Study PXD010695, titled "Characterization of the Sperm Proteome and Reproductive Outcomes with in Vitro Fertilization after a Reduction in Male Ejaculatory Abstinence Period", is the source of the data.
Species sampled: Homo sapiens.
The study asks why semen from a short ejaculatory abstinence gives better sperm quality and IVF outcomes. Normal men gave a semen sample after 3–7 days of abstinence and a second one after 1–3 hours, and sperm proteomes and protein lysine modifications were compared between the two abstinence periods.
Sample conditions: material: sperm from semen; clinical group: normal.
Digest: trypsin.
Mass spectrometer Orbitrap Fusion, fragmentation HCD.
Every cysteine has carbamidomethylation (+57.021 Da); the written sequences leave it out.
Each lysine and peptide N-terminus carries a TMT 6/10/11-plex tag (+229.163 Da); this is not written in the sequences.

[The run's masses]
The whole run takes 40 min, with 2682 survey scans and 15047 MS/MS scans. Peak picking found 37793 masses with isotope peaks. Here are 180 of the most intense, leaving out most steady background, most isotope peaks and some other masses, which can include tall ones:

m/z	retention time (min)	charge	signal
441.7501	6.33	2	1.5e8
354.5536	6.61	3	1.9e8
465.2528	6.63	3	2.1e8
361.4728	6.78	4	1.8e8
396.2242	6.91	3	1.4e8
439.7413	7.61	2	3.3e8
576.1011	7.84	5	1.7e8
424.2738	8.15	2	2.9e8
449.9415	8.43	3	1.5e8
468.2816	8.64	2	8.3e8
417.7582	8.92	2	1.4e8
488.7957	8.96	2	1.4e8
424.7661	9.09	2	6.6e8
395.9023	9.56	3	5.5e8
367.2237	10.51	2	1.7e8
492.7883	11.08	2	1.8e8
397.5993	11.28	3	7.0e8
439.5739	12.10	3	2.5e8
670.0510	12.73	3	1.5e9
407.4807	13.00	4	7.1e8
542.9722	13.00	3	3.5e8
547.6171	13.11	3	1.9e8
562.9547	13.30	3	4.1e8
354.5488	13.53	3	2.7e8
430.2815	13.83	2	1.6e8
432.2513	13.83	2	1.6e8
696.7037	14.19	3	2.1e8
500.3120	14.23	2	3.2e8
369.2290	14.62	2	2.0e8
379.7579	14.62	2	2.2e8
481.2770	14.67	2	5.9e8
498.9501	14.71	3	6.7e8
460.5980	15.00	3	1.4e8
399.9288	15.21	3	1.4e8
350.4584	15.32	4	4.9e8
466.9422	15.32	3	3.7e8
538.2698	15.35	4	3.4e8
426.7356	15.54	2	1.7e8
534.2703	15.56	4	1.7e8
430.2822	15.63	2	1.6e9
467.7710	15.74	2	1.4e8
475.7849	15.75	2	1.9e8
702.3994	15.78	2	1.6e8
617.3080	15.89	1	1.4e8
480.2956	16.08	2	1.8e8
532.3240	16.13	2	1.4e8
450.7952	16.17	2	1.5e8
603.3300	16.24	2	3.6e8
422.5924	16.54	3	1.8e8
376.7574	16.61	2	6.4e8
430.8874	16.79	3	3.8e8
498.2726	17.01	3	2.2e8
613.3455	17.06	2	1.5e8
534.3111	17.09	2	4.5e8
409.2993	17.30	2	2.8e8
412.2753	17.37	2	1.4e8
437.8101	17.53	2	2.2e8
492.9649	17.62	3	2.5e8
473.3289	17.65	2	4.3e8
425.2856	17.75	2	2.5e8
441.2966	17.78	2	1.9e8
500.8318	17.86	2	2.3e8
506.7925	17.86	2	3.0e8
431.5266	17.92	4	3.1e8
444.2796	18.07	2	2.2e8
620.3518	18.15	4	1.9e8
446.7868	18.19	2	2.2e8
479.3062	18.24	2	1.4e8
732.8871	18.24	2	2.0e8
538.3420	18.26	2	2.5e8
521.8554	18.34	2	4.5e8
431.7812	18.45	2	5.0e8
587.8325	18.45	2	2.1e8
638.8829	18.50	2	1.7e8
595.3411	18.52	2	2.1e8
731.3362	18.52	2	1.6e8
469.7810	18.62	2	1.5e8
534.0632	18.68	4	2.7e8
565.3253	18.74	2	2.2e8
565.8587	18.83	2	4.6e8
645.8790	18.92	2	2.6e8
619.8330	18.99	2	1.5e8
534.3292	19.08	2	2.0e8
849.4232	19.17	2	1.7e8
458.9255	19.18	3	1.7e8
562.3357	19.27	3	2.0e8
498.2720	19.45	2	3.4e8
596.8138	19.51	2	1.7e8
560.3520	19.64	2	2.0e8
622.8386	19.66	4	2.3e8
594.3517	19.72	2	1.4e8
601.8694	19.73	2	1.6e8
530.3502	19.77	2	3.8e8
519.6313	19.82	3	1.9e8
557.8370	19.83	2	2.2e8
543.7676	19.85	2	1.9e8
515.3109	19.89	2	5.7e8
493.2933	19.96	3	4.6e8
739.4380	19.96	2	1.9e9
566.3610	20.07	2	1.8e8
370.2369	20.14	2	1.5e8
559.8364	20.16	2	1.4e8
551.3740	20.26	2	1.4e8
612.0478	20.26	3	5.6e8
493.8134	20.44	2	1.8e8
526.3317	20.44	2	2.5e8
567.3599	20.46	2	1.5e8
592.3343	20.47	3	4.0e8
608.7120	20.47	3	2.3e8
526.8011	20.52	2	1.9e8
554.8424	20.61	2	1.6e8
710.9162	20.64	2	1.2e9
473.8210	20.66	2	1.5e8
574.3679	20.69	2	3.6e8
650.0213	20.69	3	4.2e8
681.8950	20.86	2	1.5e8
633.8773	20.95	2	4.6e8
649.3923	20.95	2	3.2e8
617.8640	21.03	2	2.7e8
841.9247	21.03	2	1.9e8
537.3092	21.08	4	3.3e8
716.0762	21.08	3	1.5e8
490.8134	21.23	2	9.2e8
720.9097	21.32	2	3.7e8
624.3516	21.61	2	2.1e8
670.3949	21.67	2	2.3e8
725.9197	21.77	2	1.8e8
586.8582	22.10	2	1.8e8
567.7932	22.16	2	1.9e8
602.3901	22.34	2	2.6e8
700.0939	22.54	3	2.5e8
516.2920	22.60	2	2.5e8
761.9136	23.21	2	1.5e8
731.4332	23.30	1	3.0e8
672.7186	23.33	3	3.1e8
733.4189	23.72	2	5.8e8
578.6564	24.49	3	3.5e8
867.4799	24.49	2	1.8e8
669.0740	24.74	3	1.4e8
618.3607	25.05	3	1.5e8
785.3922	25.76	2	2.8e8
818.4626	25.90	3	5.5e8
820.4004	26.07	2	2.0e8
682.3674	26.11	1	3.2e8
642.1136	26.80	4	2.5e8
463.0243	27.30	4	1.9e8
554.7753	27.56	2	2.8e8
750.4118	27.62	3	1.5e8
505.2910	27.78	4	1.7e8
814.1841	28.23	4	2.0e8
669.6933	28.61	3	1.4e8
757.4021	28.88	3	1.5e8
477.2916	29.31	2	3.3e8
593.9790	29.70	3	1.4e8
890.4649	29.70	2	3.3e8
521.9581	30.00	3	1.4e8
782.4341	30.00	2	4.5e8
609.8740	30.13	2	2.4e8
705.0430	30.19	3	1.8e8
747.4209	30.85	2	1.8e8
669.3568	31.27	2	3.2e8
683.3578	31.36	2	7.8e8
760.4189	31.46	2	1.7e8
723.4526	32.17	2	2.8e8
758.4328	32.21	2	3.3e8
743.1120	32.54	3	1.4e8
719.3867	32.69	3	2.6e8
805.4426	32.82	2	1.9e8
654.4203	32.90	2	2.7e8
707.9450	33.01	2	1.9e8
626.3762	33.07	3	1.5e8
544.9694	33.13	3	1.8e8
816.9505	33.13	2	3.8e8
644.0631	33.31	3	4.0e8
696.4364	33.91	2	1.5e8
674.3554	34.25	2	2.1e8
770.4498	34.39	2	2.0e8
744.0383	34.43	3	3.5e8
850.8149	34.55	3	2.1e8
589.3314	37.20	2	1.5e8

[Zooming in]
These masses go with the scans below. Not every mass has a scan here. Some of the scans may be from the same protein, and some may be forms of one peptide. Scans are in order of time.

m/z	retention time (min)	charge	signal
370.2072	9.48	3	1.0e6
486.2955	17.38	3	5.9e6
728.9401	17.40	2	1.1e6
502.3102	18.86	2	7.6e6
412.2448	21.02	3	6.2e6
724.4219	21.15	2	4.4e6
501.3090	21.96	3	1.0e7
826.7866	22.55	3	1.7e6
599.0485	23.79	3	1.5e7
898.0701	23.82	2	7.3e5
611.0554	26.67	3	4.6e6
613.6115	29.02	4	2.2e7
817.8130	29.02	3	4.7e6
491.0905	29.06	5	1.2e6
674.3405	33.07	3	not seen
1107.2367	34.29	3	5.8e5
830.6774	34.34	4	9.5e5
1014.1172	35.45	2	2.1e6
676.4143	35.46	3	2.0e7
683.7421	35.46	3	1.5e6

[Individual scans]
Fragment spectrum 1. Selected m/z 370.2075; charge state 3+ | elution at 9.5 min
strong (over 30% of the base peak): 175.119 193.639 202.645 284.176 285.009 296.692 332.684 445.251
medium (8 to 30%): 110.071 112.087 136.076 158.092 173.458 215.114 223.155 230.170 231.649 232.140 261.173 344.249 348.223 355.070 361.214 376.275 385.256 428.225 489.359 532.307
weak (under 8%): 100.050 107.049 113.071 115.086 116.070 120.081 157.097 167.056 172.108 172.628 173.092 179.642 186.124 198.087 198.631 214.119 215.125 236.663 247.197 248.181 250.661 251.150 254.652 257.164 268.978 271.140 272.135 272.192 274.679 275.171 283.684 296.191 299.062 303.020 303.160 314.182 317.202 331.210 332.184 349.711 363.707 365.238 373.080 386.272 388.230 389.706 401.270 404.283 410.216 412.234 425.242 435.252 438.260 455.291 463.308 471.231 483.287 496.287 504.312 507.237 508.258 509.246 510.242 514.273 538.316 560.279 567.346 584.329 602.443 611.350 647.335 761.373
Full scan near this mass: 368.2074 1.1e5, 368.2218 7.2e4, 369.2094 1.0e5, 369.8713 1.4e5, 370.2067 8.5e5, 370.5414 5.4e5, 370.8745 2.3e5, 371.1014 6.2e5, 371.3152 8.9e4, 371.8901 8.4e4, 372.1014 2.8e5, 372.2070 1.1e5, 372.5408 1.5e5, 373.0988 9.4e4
Top candidate: RYN(deam)GGVGR (99%)
Labelled peaks: immonium R-NH3 (112.087), immonium Y (136.076), y1-NH3 (158.092), y1 (175.119), b1^2+ (193.639), internal-GGV (214.119), y2-NH3 (215.114), tag ion (230.170), y2 (232.140), internal-GGVG (271.140), b2^2+ (275.171), y3-NH3 (314.182), y3 (331.210), b3^2+ (332.684), b1 (386.272), y4 (388.230), b5^2+ (389.706), y5-NH3 (428.225), y5 (445.251), b2-NH3 (532.307), y6 (560.279), b3-NH3 (647.335), b5-NH3 (761.373)

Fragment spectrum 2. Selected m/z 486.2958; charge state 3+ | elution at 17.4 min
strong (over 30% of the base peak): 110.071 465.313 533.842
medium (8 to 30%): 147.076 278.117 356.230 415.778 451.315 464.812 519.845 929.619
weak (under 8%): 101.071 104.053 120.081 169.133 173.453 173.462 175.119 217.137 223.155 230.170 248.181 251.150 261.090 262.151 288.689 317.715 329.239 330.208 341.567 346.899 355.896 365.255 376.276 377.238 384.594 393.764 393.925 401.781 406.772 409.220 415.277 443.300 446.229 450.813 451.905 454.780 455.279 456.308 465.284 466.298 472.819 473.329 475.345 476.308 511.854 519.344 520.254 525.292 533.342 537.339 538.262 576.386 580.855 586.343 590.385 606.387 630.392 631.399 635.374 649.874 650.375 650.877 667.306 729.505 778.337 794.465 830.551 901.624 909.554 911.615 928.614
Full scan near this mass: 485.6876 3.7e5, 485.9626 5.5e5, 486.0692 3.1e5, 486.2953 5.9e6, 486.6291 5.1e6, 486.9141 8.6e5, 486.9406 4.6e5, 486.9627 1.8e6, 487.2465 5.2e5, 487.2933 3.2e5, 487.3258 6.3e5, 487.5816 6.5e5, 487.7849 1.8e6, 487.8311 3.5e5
Top candidate: KAATVHLMQ (99%)
Labelled peaks: immonium Q (101.071), immonium M (104.053), immonium H (110.071), y1 (147.076), internal-HL-CO (223.155), tag ion (230.170), internal-HL (251.150), y2-NH3 (261.090), y2 (278.117), b3^2+ (365.255), b4-H2O^2+ (406.772), internal-ATVH (409.220), b4^2+ (415.778), b5-H2O^2+ (456.308), b5^2+ (465.313), b6^2+ (533.842), b7^2+ (590.385), b3 (729.505), b4 (830.551), a5 (901.624), b5-H2O (911.615), b5 (929.619)

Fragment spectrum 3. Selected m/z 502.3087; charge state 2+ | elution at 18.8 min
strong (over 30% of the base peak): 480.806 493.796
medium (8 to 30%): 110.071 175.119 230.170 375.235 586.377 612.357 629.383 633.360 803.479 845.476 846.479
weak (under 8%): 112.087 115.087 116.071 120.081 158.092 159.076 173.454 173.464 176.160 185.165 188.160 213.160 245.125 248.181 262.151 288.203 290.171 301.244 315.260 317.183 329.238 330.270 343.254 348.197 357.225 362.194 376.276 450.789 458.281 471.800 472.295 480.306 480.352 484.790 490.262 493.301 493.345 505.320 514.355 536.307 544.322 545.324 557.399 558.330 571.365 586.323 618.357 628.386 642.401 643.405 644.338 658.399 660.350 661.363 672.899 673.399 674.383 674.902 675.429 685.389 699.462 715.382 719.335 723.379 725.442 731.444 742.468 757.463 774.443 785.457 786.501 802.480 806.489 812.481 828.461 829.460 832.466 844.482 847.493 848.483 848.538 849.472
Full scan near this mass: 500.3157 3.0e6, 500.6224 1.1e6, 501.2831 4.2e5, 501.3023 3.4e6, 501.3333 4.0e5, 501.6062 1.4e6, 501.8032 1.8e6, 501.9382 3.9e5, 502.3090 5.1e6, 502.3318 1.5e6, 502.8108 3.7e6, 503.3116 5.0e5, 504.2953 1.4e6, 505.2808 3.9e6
Top candidate: LGQTISR (65%); something unlisted (35%)
Labelled peaks: immonium R-NH3 (112.087), y1-NH3 (158.092), y1 (175.119), tag ion (230.170), y2-NH3 (245.125), y2 (262.151), a1 (315.260), b1 (343.254), y3-H2O (357.225), y3 (375.235), p-H2O^2+ (493.301), p-NH3^2+ (493.796), b4-NH3 (612.357), b4 (629.383), y6-NH3 (644.338), y6 (661.363), b5-NH3 (725.442), b5 (742.468)
Likely co-fragmented peptide: VLESVAR (2+, m/z 501.81): b3 (571.365), b4 (658.399), y6 (674.383), b5 (757.463)

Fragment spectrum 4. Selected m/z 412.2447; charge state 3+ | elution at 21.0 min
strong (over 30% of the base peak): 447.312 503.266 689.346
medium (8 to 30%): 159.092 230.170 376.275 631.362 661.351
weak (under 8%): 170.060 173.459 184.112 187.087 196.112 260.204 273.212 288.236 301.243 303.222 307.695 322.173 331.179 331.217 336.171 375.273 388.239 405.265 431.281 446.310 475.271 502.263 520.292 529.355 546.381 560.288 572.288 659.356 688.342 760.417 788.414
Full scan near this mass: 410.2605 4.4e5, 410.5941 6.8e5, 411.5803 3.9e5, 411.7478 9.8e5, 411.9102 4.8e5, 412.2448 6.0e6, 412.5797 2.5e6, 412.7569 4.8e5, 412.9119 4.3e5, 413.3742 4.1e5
Top candidate: TGDWVAK (99%)
Labelled peaks: immonium W (159.092), tag ion (230.170), a1 (303.222), b1 (331.217), y1 (376.275), b2 (388.239), y2 (447.312), a3 (475.271), b3 (503.266), y3-NH3 (529.355), y3 (546.381), a4 (661.351), b4 (689.346), a5 (760.417), b5 (788.414)

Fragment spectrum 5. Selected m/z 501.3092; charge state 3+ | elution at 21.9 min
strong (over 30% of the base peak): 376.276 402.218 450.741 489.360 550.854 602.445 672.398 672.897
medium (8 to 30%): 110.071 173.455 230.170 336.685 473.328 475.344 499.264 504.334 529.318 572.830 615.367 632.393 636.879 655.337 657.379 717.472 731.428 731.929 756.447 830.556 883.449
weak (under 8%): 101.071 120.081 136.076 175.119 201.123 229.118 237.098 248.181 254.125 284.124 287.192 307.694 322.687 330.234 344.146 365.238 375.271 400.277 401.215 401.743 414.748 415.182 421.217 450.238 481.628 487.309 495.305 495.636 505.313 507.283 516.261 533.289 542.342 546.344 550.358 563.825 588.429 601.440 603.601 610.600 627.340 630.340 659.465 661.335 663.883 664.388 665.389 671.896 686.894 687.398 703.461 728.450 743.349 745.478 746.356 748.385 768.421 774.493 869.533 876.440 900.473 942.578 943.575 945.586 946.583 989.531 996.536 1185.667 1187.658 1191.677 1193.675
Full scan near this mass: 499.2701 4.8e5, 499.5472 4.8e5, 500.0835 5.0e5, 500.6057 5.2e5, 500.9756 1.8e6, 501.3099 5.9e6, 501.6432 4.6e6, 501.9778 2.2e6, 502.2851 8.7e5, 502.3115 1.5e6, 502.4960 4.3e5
Top candidate: GDNRLDLLK (99%)
Labelled peaks: internal-LD-CO (201.123), internal-LD (229.118), tag ion (230.170), b1 (287.192), b4^2+ (336.685), y1 (376.276), b2 (402.218), b6^2+ (450.741), y2 (489.360), p-H2O^3+ (495.305), p-NH3^3+ (495.636), internal-DNRL (499.264), b7^2+ (507.283), b3 (516.261), y7-NH3^2+ (542.342), y7^2+ (550.854), b8^2+ (563.825), y3 (602.445), b4-NH3 (655.337), y4 (717.472), b5-NH3 (768.421), y5 (830.556), b6-NH3 (883.449), b6 (900.473), b7-NH3 (996.536)

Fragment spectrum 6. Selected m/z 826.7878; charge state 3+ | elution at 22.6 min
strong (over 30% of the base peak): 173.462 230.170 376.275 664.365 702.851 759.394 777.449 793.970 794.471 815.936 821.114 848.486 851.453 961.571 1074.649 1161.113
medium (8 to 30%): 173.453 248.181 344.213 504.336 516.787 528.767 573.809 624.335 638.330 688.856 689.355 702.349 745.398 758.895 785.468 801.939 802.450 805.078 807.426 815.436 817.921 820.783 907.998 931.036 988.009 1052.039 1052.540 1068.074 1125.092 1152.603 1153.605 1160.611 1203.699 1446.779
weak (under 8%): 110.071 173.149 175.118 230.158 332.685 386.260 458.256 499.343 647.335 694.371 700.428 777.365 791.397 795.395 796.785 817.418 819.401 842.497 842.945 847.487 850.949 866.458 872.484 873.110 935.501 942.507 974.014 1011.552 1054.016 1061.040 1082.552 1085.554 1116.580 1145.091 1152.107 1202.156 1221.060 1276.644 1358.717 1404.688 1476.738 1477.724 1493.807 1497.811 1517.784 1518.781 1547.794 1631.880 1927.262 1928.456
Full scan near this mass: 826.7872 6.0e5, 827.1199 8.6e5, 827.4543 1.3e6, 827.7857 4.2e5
Top candidate: NNCGKNEELIALCQK (99%)
Labelled peaks: tag ion (230.170), y3^2+ (332.685), b1 (344.213), y1 (376.275), b2 (458.256), y2 (504.336), b5^2+ (516.787), b6^2+ (573.809), b7^2+ (638.330), y3-NH3 (647.335), y3 (664.365), b8^2+ (702.851), b9^2+ (759.394), y4 (777.449), b10-NH3^2+ (807.426), b10^2+ (815.936), p-H2O^3+ (820.783), p-NH3^3+ (821.114), b11-NH3^2+ (842.945), y5 (848.486), b11^2+ (851.453), b12^2+ (907.998), y12^2+ (931.036), y6 (961.571), b13^2+ (988.009), b14^2+ (1052.039), b14^2+ 13C (1052.540), y14^2+ (1068.074), y7 (1074.649), y8 (1203.699), b8 (1404.688), y10 (1446.779), b9 (1517.784), b9 13C (1518.781)

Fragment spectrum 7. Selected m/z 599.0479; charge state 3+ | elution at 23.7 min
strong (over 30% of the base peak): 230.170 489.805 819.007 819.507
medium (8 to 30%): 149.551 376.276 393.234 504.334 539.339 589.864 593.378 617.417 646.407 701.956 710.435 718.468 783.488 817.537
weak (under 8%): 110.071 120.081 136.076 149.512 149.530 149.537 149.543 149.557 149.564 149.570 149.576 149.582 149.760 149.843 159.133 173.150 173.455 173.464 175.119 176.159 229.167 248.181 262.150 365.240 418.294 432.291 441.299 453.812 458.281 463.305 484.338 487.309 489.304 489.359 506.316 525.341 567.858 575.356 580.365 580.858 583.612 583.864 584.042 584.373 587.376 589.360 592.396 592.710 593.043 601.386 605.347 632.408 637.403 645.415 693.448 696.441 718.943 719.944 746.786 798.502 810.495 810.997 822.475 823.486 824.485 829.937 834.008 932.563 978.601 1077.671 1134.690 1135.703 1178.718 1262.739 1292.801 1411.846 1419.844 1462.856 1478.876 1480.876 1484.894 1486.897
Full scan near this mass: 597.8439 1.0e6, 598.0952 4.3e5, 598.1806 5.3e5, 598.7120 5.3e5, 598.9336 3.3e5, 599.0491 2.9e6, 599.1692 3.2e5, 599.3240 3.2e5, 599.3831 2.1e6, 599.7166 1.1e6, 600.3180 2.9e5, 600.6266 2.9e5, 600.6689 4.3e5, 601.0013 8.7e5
Top candidate: YLKDVTLQK (99%)
Labelled peaks: immonium Y (136.076), tag ion (230.170), a1 (365.240), y1 (376.276), b1 (393.234), b3^2+ (432.291), y2-NH3 (487.309), b4^2+ (489.805), y2 (504.334), b2 (506.316), b5^2+ (539.339), b6-H2O^2+ (580.858), b6^2+ (589.864), p-H2O^3+ (593.043), p-NH3^3+ (593.378), y3 (617.417), b7-H2O^2+ (637.403), y7^2+ (645.415), b7^2+ (646.407), y8-NH3^2+ (693.448), y8^2+ (701.956), b8^2+ (710.435), y4 (718.468), y5 (817.537), y6 (932.563), b4 (978.601), b5 (1077.671), b6 (1178.718)

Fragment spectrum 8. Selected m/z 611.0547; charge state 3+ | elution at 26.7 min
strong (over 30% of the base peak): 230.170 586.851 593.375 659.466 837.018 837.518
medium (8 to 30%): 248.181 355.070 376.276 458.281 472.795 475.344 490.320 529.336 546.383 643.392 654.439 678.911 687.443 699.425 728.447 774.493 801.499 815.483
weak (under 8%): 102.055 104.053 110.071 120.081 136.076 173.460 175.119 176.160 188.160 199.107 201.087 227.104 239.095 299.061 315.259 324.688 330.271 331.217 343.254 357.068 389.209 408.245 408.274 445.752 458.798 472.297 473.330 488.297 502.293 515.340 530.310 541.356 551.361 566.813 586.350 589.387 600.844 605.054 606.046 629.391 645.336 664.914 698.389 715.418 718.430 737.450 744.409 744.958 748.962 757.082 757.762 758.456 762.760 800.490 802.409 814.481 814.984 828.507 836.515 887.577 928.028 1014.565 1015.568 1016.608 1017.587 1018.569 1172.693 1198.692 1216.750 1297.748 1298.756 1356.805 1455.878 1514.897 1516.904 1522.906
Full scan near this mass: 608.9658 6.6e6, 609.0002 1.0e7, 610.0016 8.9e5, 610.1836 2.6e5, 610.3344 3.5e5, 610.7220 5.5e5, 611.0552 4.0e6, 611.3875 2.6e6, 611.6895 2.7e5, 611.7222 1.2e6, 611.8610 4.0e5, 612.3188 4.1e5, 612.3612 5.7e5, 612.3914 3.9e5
Top candidate: LDKELDLAVK (99%)
Labelled peaks: immonium E (102.055), tag ion (230.170), a1 (315.259), b1 (343.254), y1 (376.276), b3^2+ (408.274), b2 (458.281), b4^2+ (472.795), y2 (475.344), b5^2+ (529.336), y3 (546.383), b6^2+ (586.851), p-H2O^3+ (605.054), b7^2+ (643.392), y4 (659.466), b8^2+ (678.911), y8^2+ (687.443), internal-DKEL (715.418), b9^2+ (728.447), y9^2+ (744.958), y5 (774.493), y6 (887.577), b6 (1172.693), b8 (1356.805), b9 (1455.878)

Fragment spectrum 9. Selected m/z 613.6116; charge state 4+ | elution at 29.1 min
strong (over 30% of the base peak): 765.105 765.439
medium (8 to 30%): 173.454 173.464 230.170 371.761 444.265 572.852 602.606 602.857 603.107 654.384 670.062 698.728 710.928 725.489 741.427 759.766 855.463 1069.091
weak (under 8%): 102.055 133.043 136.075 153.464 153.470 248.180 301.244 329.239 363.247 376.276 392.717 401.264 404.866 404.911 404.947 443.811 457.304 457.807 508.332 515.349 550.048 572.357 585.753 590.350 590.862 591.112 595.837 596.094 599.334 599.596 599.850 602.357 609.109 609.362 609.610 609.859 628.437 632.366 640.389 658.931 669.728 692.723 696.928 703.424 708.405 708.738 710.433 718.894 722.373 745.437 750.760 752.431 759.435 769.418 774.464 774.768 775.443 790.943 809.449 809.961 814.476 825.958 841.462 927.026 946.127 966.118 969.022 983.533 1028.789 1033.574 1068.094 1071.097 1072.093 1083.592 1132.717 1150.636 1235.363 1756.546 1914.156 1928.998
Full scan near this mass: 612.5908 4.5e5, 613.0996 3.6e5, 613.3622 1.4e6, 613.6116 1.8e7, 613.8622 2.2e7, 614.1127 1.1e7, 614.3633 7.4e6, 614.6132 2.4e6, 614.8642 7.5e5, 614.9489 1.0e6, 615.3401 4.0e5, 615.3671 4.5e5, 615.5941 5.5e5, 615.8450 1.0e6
Top candidate: VDKITEYLCEPLRK (99%)
Labelled peaks: immonium E (102.055), immonium C(cam) (133.043), immonium Y (136.075), tag ion (230.170), a1 (301.244), b1 (329.239), y4-NH3^2+ (363.247), y4^2+ (371.761), y1 (376.276), b3^2+ (401.264), b2 (444.265), b4^2+ (457.807), b5^2+ (508.332), y2-NH3 (515.349), b6^2+ (572.852), p-H2O^4+ (609.109), p-H2O^4+ 13C (609.362), p-H2O^4+ 13C2 (609.610), p-H2O^4+ 13C3 (609.859), y3-NH3 (628.437), b7^2+ (654.384), y12^3+ (670.062), b13^3+ (692.723), y13^3+ (708.405), y13^3+ 13C (708.738), b8^2+ (710.928), y9^2+ (718.894), y4-NH3 (725.489), y10^2+ (769.418), b9^2+ (790.943), y11^2+ (825.958), b10^2+ (855.463)

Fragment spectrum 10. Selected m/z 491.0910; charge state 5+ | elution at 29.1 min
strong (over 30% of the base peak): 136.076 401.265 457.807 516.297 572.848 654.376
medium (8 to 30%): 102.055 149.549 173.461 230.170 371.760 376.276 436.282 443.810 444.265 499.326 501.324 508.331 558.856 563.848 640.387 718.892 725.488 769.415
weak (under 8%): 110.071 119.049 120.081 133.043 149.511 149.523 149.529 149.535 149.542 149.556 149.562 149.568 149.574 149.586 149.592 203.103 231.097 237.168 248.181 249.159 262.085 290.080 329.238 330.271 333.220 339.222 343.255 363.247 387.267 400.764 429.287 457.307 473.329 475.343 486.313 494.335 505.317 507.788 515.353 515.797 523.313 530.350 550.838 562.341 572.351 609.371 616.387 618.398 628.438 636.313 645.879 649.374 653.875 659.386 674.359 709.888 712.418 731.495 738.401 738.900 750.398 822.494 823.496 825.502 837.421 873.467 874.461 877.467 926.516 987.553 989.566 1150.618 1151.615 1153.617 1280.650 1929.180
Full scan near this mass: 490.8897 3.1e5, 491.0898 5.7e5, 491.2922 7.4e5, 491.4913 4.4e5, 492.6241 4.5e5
The same neutral mass as scan 9, in a different charge state and at about the same time. Shared peaks include that scan's b3^2+, b4^2+, b5^2+, b6^2+, y1, y4^2+, y9^2+ and y10^2+.
Top candidate: VDKITEYLCEPLRK (99%)
Labelled peaks: immonium E (102.055), immonium C(cam) (133.043), immonium Y (136.076), internal-TE-CO (203.103), tag ion (230.170), internal-TE (231.097), internal-CE-CO (262.085), internal-CE (290.080), b1 (329.238), y4-NH3^2+ (363.247), y4^2+ (371.760), y1 (376.276), b3^2+ (401.265), y5^2+ (436.282), b2 (444.265), b4^2+ (457.807), b5-H2O^2+ (499.326), y6-NH3^2+ (507.788), b5^2+ (508.331), y2-NH3 (515.353), y6^2+ (516.297), b6-H2O^2+ (563.848), b6^2+ (572.848), y3-NH3 (628.438), y9-H2O^2+ (709.888), y9^2+ (718.892), y4-NH3 (725.488), y10^2+ (769.415)

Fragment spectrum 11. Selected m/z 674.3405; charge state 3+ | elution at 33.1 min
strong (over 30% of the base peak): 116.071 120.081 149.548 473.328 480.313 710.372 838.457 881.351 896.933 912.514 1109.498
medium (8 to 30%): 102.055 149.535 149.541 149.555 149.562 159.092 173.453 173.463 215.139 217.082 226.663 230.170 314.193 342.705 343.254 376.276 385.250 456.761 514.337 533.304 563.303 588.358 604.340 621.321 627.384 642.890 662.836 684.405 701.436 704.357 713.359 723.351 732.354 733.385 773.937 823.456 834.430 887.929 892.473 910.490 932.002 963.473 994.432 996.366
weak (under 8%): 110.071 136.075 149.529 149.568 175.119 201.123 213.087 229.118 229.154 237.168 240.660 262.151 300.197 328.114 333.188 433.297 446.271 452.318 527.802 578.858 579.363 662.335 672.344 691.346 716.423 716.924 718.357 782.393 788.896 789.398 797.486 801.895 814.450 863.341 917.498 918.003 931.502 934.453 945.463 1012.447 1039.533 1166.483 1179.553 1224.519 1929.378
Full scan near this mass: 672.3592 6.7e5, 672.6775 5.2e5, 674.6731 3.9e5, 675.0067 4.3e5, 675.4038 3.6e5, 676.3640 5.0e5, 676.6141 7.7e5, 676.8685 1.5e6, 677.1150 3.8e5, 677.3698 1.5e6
Top candidate: LHFGIDPDDTTITDLP with a sodium ion in place of a proton (+21.982 Da); the site is not settled (90%)
Labelled peaks: immonium H (110.071), y1 (116.071), immonium F (120.081), y2 (229.154), tag ion (230.170), b2^2+ (240.660), b3^2+ (314.193), internal-DPD (328.114), b4^2+ (342.705), b1 (343.254), a2 (452.318), b6^2+ (456.761), b2 (480.313), b3 (627.384), b4 (684.405), b11-H2O^2+ (723.351), b11^2+ (732.354), b12^2+ (788.896), b12^2+ 13C (789.398), b5 (797.486), b14-H2O^2+ (887.929), b14^2+ (896.933), b6 (912.514), y9-H2O (994.432), y9 (1012.447), y10 (1109.498), y11 (1224.519)

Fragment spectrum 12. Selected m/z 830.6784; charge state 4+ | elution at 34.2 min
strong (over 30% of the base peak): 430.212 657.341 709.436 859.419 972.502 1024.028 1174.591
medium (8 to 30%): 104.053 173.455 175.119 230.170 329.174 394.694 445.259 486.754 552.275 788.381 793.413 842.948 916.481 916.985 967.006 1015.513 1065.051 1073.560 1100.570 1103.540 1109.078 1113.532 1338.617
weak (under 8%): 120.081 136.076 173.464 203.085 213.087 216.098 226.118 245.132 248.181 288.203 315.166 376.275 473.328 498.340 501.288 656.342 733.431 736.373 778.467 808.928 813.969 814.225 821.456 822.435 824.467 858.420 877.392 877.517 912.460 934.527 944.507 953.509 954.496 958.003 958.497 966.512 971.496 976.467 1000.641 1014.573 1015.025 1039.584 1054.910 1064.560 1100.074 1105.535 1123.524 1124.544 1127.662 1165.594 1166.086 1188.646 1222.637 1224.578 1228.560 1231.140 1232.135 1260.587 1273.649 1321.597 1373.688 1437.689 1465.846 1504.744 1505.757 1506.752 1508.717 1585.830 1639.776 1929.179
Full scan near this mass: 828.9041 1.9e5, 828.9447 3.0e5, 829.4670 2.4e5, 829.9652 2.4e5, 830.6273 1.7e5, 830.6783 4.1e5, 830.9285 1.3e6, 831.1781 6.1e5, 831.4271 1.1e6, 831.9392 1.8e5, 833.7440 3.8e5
Top candidate: SQPDMAIMAVNTFVKDCEDPNPLIR (99%)
Labelled peaks: immonium M (104.053), immonium F (120.081), y1 (175.119), internal-MA (203.085), internal-PD (213.087), internal-NT (216.098), internal-QP (226.118), tag ion (230.170), internal-IM (245.132), y2 (288.203), internal-VNT (315.166), b2 (445.259), y4 (498.340), b4 (657.341), y6 (709.436), b5 (788.381), y11^2+ (793.413), y7 (824.467), y12^2+ (842.948), b6 (859.419), y13^2+ (916.481), y13^2+ 13C (916.985), a7 (944.507), y8 (953.509), b7-H2O (954.496), y14-H2O^2+ (958.003), y14-NH3^2+ (958.497), y14^2+ (967.006), b7 (972.502), y15-H2O^2+ (1015.025), y15-NH3^2+ (1015.513), y15^2+ (1024.028), y16-H2O^2+ (1064.560), y16-NH3^2+ (1065.051), y16^2+ (1073.560), y17-H2O^2+ (1100.074), y17-NH3^2+ (1100.570), b8 (1103.540), y17^2+ (1109.078), y9 (1113.532), y18-H2O^2+ (1165.594), y18-NH3^2+ (1166.086), b9 (1174.591), y19-NH3^2+ (1222.637), y10 (1228.560), y19^2+ (1231.140), b10 (1273.649), y11 (1585.830)

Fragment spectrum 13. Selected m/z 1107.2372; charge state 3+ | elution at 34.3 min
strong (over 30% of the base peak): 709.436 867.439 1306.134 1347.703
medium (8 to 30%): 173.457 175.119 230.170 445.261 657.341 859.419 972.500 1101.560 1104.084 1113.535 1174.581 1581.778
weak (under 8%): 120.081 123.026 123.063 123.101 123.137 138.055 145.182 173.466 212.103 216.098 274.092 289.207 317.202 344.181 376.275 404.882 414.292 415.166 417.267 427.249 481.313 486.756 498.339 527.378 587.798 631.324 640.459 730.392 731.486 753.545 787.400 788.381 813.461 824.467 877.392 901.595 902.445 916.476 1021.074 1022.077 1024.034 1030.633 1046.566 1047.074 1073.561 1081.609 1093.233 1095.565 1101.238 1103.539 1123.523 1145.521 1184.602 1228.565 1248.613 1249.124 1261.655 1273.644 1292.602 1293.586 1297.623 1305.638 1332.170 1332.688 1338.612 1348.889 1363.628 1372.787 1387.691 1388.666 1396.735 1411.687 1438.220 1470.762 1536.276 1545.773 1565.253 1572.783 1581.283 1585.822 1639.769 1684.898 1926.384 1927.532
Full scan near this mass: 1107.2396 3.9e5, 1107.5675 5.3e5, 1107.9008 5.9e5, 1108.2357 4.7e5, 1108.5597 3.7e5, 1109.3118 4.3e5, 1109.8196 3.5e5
The same neutral mass as scan 12, at another charge and at about the same time. The peaks in common include scan 12's y6, y7, y9, y10, y11, y13^2+, y15^2+ and y16^2+.
Top candidate: SQPDMAIMAVNTFVKDCEDPNPLIR (99%)
Labelled peaks: immonium F (120.081), y1 (175.119), internal-PN (212.103), internal-NT (216.098), tag ion (230.170), a1 (289.207), b1 (317.202), internal-PDMA (415.166), a2 (417.267), b2-H2O (427.249), b2 (445.261), y4-NH3 (481.313), y4 (498.339), b4 (657.341), y6 (709.436), b5 (788.381), y7 (824.467), b6 (859.419), y13^2+ (916.476), b7 (972.500), y15^2+ (1024.034), b15^2+ (1046.566), b15^2+ 13C (1047.074), y16^2+ (1073.561), b16-NH3^2+ (1095.565), p-H2O^3+ (1101.238), p-NH3^3+ (1101.560), b8 (1103.539), b16^2+ (1104.084), y9 (1113.535), b9 (1174.581), y10 (1228.565), b18^2+ (1248.613), b18^2+ 13C (1249.124), b10 (1273.644), b19-NH3^2+ (1297.623), b19^2+ (1306.134), y21^2+ (1332.170), b11 (1387.691), b21^2+ (1411.687), y23^2+ (1438.220), y11 (1585.822), y12 (1684.898)

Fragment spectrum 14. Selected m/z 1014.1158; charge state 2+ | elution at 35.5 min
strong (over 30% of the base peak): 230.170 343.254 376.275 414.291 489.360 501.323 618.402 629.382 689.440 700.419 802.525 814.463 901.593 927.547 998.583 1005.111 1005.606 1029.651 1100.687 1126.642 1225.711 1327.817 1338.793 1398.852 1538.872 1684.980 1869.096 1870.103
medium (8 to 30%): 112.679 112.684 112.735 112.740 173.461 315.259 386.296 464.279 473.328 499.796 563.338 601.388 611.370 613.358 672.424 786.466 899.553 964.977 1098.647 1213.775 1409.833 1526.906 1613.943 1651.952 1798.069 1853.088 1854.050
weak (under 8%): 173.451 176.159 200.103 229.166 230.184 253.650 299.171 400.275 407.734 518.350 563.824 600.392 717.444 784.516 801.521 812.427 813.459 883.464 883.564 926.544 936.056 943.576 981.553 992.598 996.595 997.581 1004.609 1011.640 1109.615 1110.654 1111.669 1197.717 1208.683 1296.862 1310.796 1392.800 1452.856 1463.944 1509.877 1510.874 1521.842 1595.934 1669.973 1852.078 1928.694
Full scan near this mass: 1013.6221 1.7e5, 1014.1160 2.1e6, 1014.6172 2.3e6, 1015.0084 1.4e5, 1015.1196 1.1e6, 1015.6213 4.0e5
Top candidate: LASQANIAQVLAELK (99%)
Labelled peaks: internal-QA (200.103), tag ion (230.170), internal-ANI (299.171), a1 (315.259), b1 (343.254), y1 (376.275), a2 (386.296), b2 (414.291), a3 (473.328), y2 (489.360), b3 (501.323), y3-H2O (600.392), a4 (601.388), b4-H2O (611.370), y3 (618.402), b4 (629.382), a5 (672.424), y4 (689.440), b5 (700.419), y5-H2O (784.516), a6 (786.466), y5 (802.525), b6 (814.463), a7 (899.553), y6 (901.593), b7 (927.547), b8-NH3 (981.553), b8 (998.583), p-H2O^2+ (1005.111), p-NH3^2+ (1005.606), y7-H2O (1011.640), y7 (1029.651), a9 (1098.647), y8 (1100.687), b9-NH3 (1109.615), b9 (1126.642), a10 (1197.717), b10-NH3 (1208.683), y9 (1213.775), b10 (1225.711), y10-NH3 (1310.796), y10 (1327.817), b11 (1338.793), b12-NH3 (1392.800), y11 (1398.852), b12 (1409.833), y12-NH3 (1509.877), a13 (1510.874), b13-NH3 (1521.842), y12 (1526.906), b13 (1538.872), y13-H2O (1595.934), y13 (1613.943), b14 (1651.952), y14 (1684.980)

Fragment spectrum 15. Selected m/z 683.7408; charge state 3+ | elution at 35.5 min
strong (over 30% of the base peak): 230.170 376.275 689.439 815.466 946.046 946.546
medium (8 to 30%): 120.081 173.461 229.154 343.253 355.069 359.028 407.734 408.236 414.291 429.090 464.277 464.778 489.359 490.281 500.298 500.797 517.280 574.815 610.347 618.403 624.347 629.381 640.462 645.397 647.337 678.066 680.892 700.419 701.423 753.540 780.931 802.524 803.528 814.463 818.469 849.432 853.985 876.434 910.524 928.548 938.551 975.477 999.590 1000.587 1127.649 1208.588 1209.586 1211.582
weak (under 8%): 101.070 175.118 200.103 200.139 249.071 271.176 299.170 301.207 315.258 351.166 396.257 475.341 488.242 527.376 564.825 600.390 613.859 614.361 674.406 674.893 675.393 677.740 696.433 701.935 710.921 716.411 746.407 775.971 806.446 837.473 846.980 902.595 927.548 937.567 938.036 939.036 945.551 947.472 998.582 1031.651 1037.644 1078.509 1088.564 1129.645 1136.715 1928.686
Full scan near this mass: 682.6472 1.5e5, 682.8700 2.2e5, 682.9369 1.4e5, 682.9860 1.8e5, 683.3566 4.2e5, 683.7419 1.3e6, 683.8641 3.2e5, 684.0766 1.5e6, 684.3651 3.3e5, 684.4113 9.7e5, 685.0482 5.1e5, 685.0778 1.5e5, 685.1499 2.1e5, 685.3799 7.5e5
Top candidate: unassigned

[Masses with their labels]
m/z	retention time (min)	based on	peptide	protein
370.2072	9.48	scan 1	RYN(deam)GGVGR	RPL17
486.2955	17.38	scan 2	KAATVHLMQ	TTC38
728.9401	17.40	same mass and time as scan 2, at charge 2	KAATVHLMQ	TTC38
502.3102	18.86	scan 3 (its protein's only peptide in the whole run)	LGQTISR (uncertain)	MICAL3, if the peptide is right (rests on one peptide)
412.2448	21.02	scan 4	TGDWVAK	ASRGL1
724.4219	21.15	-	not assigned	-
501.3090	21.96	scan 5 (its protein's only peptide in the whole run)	GDNRLDLLK	IARS1 (rests on one peptide)
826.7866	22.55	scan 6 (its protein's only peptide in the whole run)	NNCGKNEELIALCQK	DEFB106A (rests on one peptide)
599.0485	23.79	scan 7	YLKDVTLQK	RPL17
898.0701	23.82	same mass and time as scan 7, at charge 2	YLKDVTLQK	RPL17
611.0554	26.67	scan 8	LDKELDLAVK	TTC38
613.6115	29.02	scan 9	VDKITEYLCEPLRK	AP1B1 (or a close relative)
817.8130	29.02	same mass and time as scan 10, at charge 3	VDKITEYLCEPLRK	AP1B1 (or a close relative)
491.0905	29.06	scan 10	VDKITEYLCEPLRK	AP1B1 (or a close relative)
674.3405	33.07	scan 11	LHFGIDPDDTTITDLP and a sodium ion in place of a proton (+21.982 Da), position not fixed by the fragments	ASRGL1
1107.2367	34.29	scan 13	SQPDMAIMAVNTFVKDCEDPNPLIR	AP1B1
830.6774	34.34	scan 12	SQPDMAIMAVNTFVKDCEDPNPLIR	AP1B1
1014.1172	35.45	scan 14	LASQANIAQVLAELK	AP1B1 (or a close relative)
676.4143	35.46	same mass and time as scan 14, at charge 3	LASQANIAQVLAELK	AP1B1 (or a close relative)
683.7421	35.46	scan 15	not assigned	-

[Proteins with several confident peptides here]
- Scans 1 and 7: 2 peptides of Large ribosomal subunit protein uL22 (RPL17, P18621). These scans cover residues 47-55 and 62-69 of its 184 residues.
- Scans 2 and 8: 2 peptides of Tetratricopeptide repeat protein 38 (TTC38, Q5R3I4). These scans cover residues 85-94 and 461-469 of its 469 residues.
- Scans 4 and 11: 2 peptides of Isoaspartyl peptidase/L-asparaginase (ASRGL1, Q7L266). These scans cover residues 271-277 and 293-308 of its 308 residues.
- Scans 9, 10, 12, 13 and 14: 3 peptides of AP-1 complex subunit beta-1 (AP1B1, Q10567). These scans cover residues 79-103, 115-128 and 345-359 of its 949 residues. 2 of the peptides could also come from a close relative.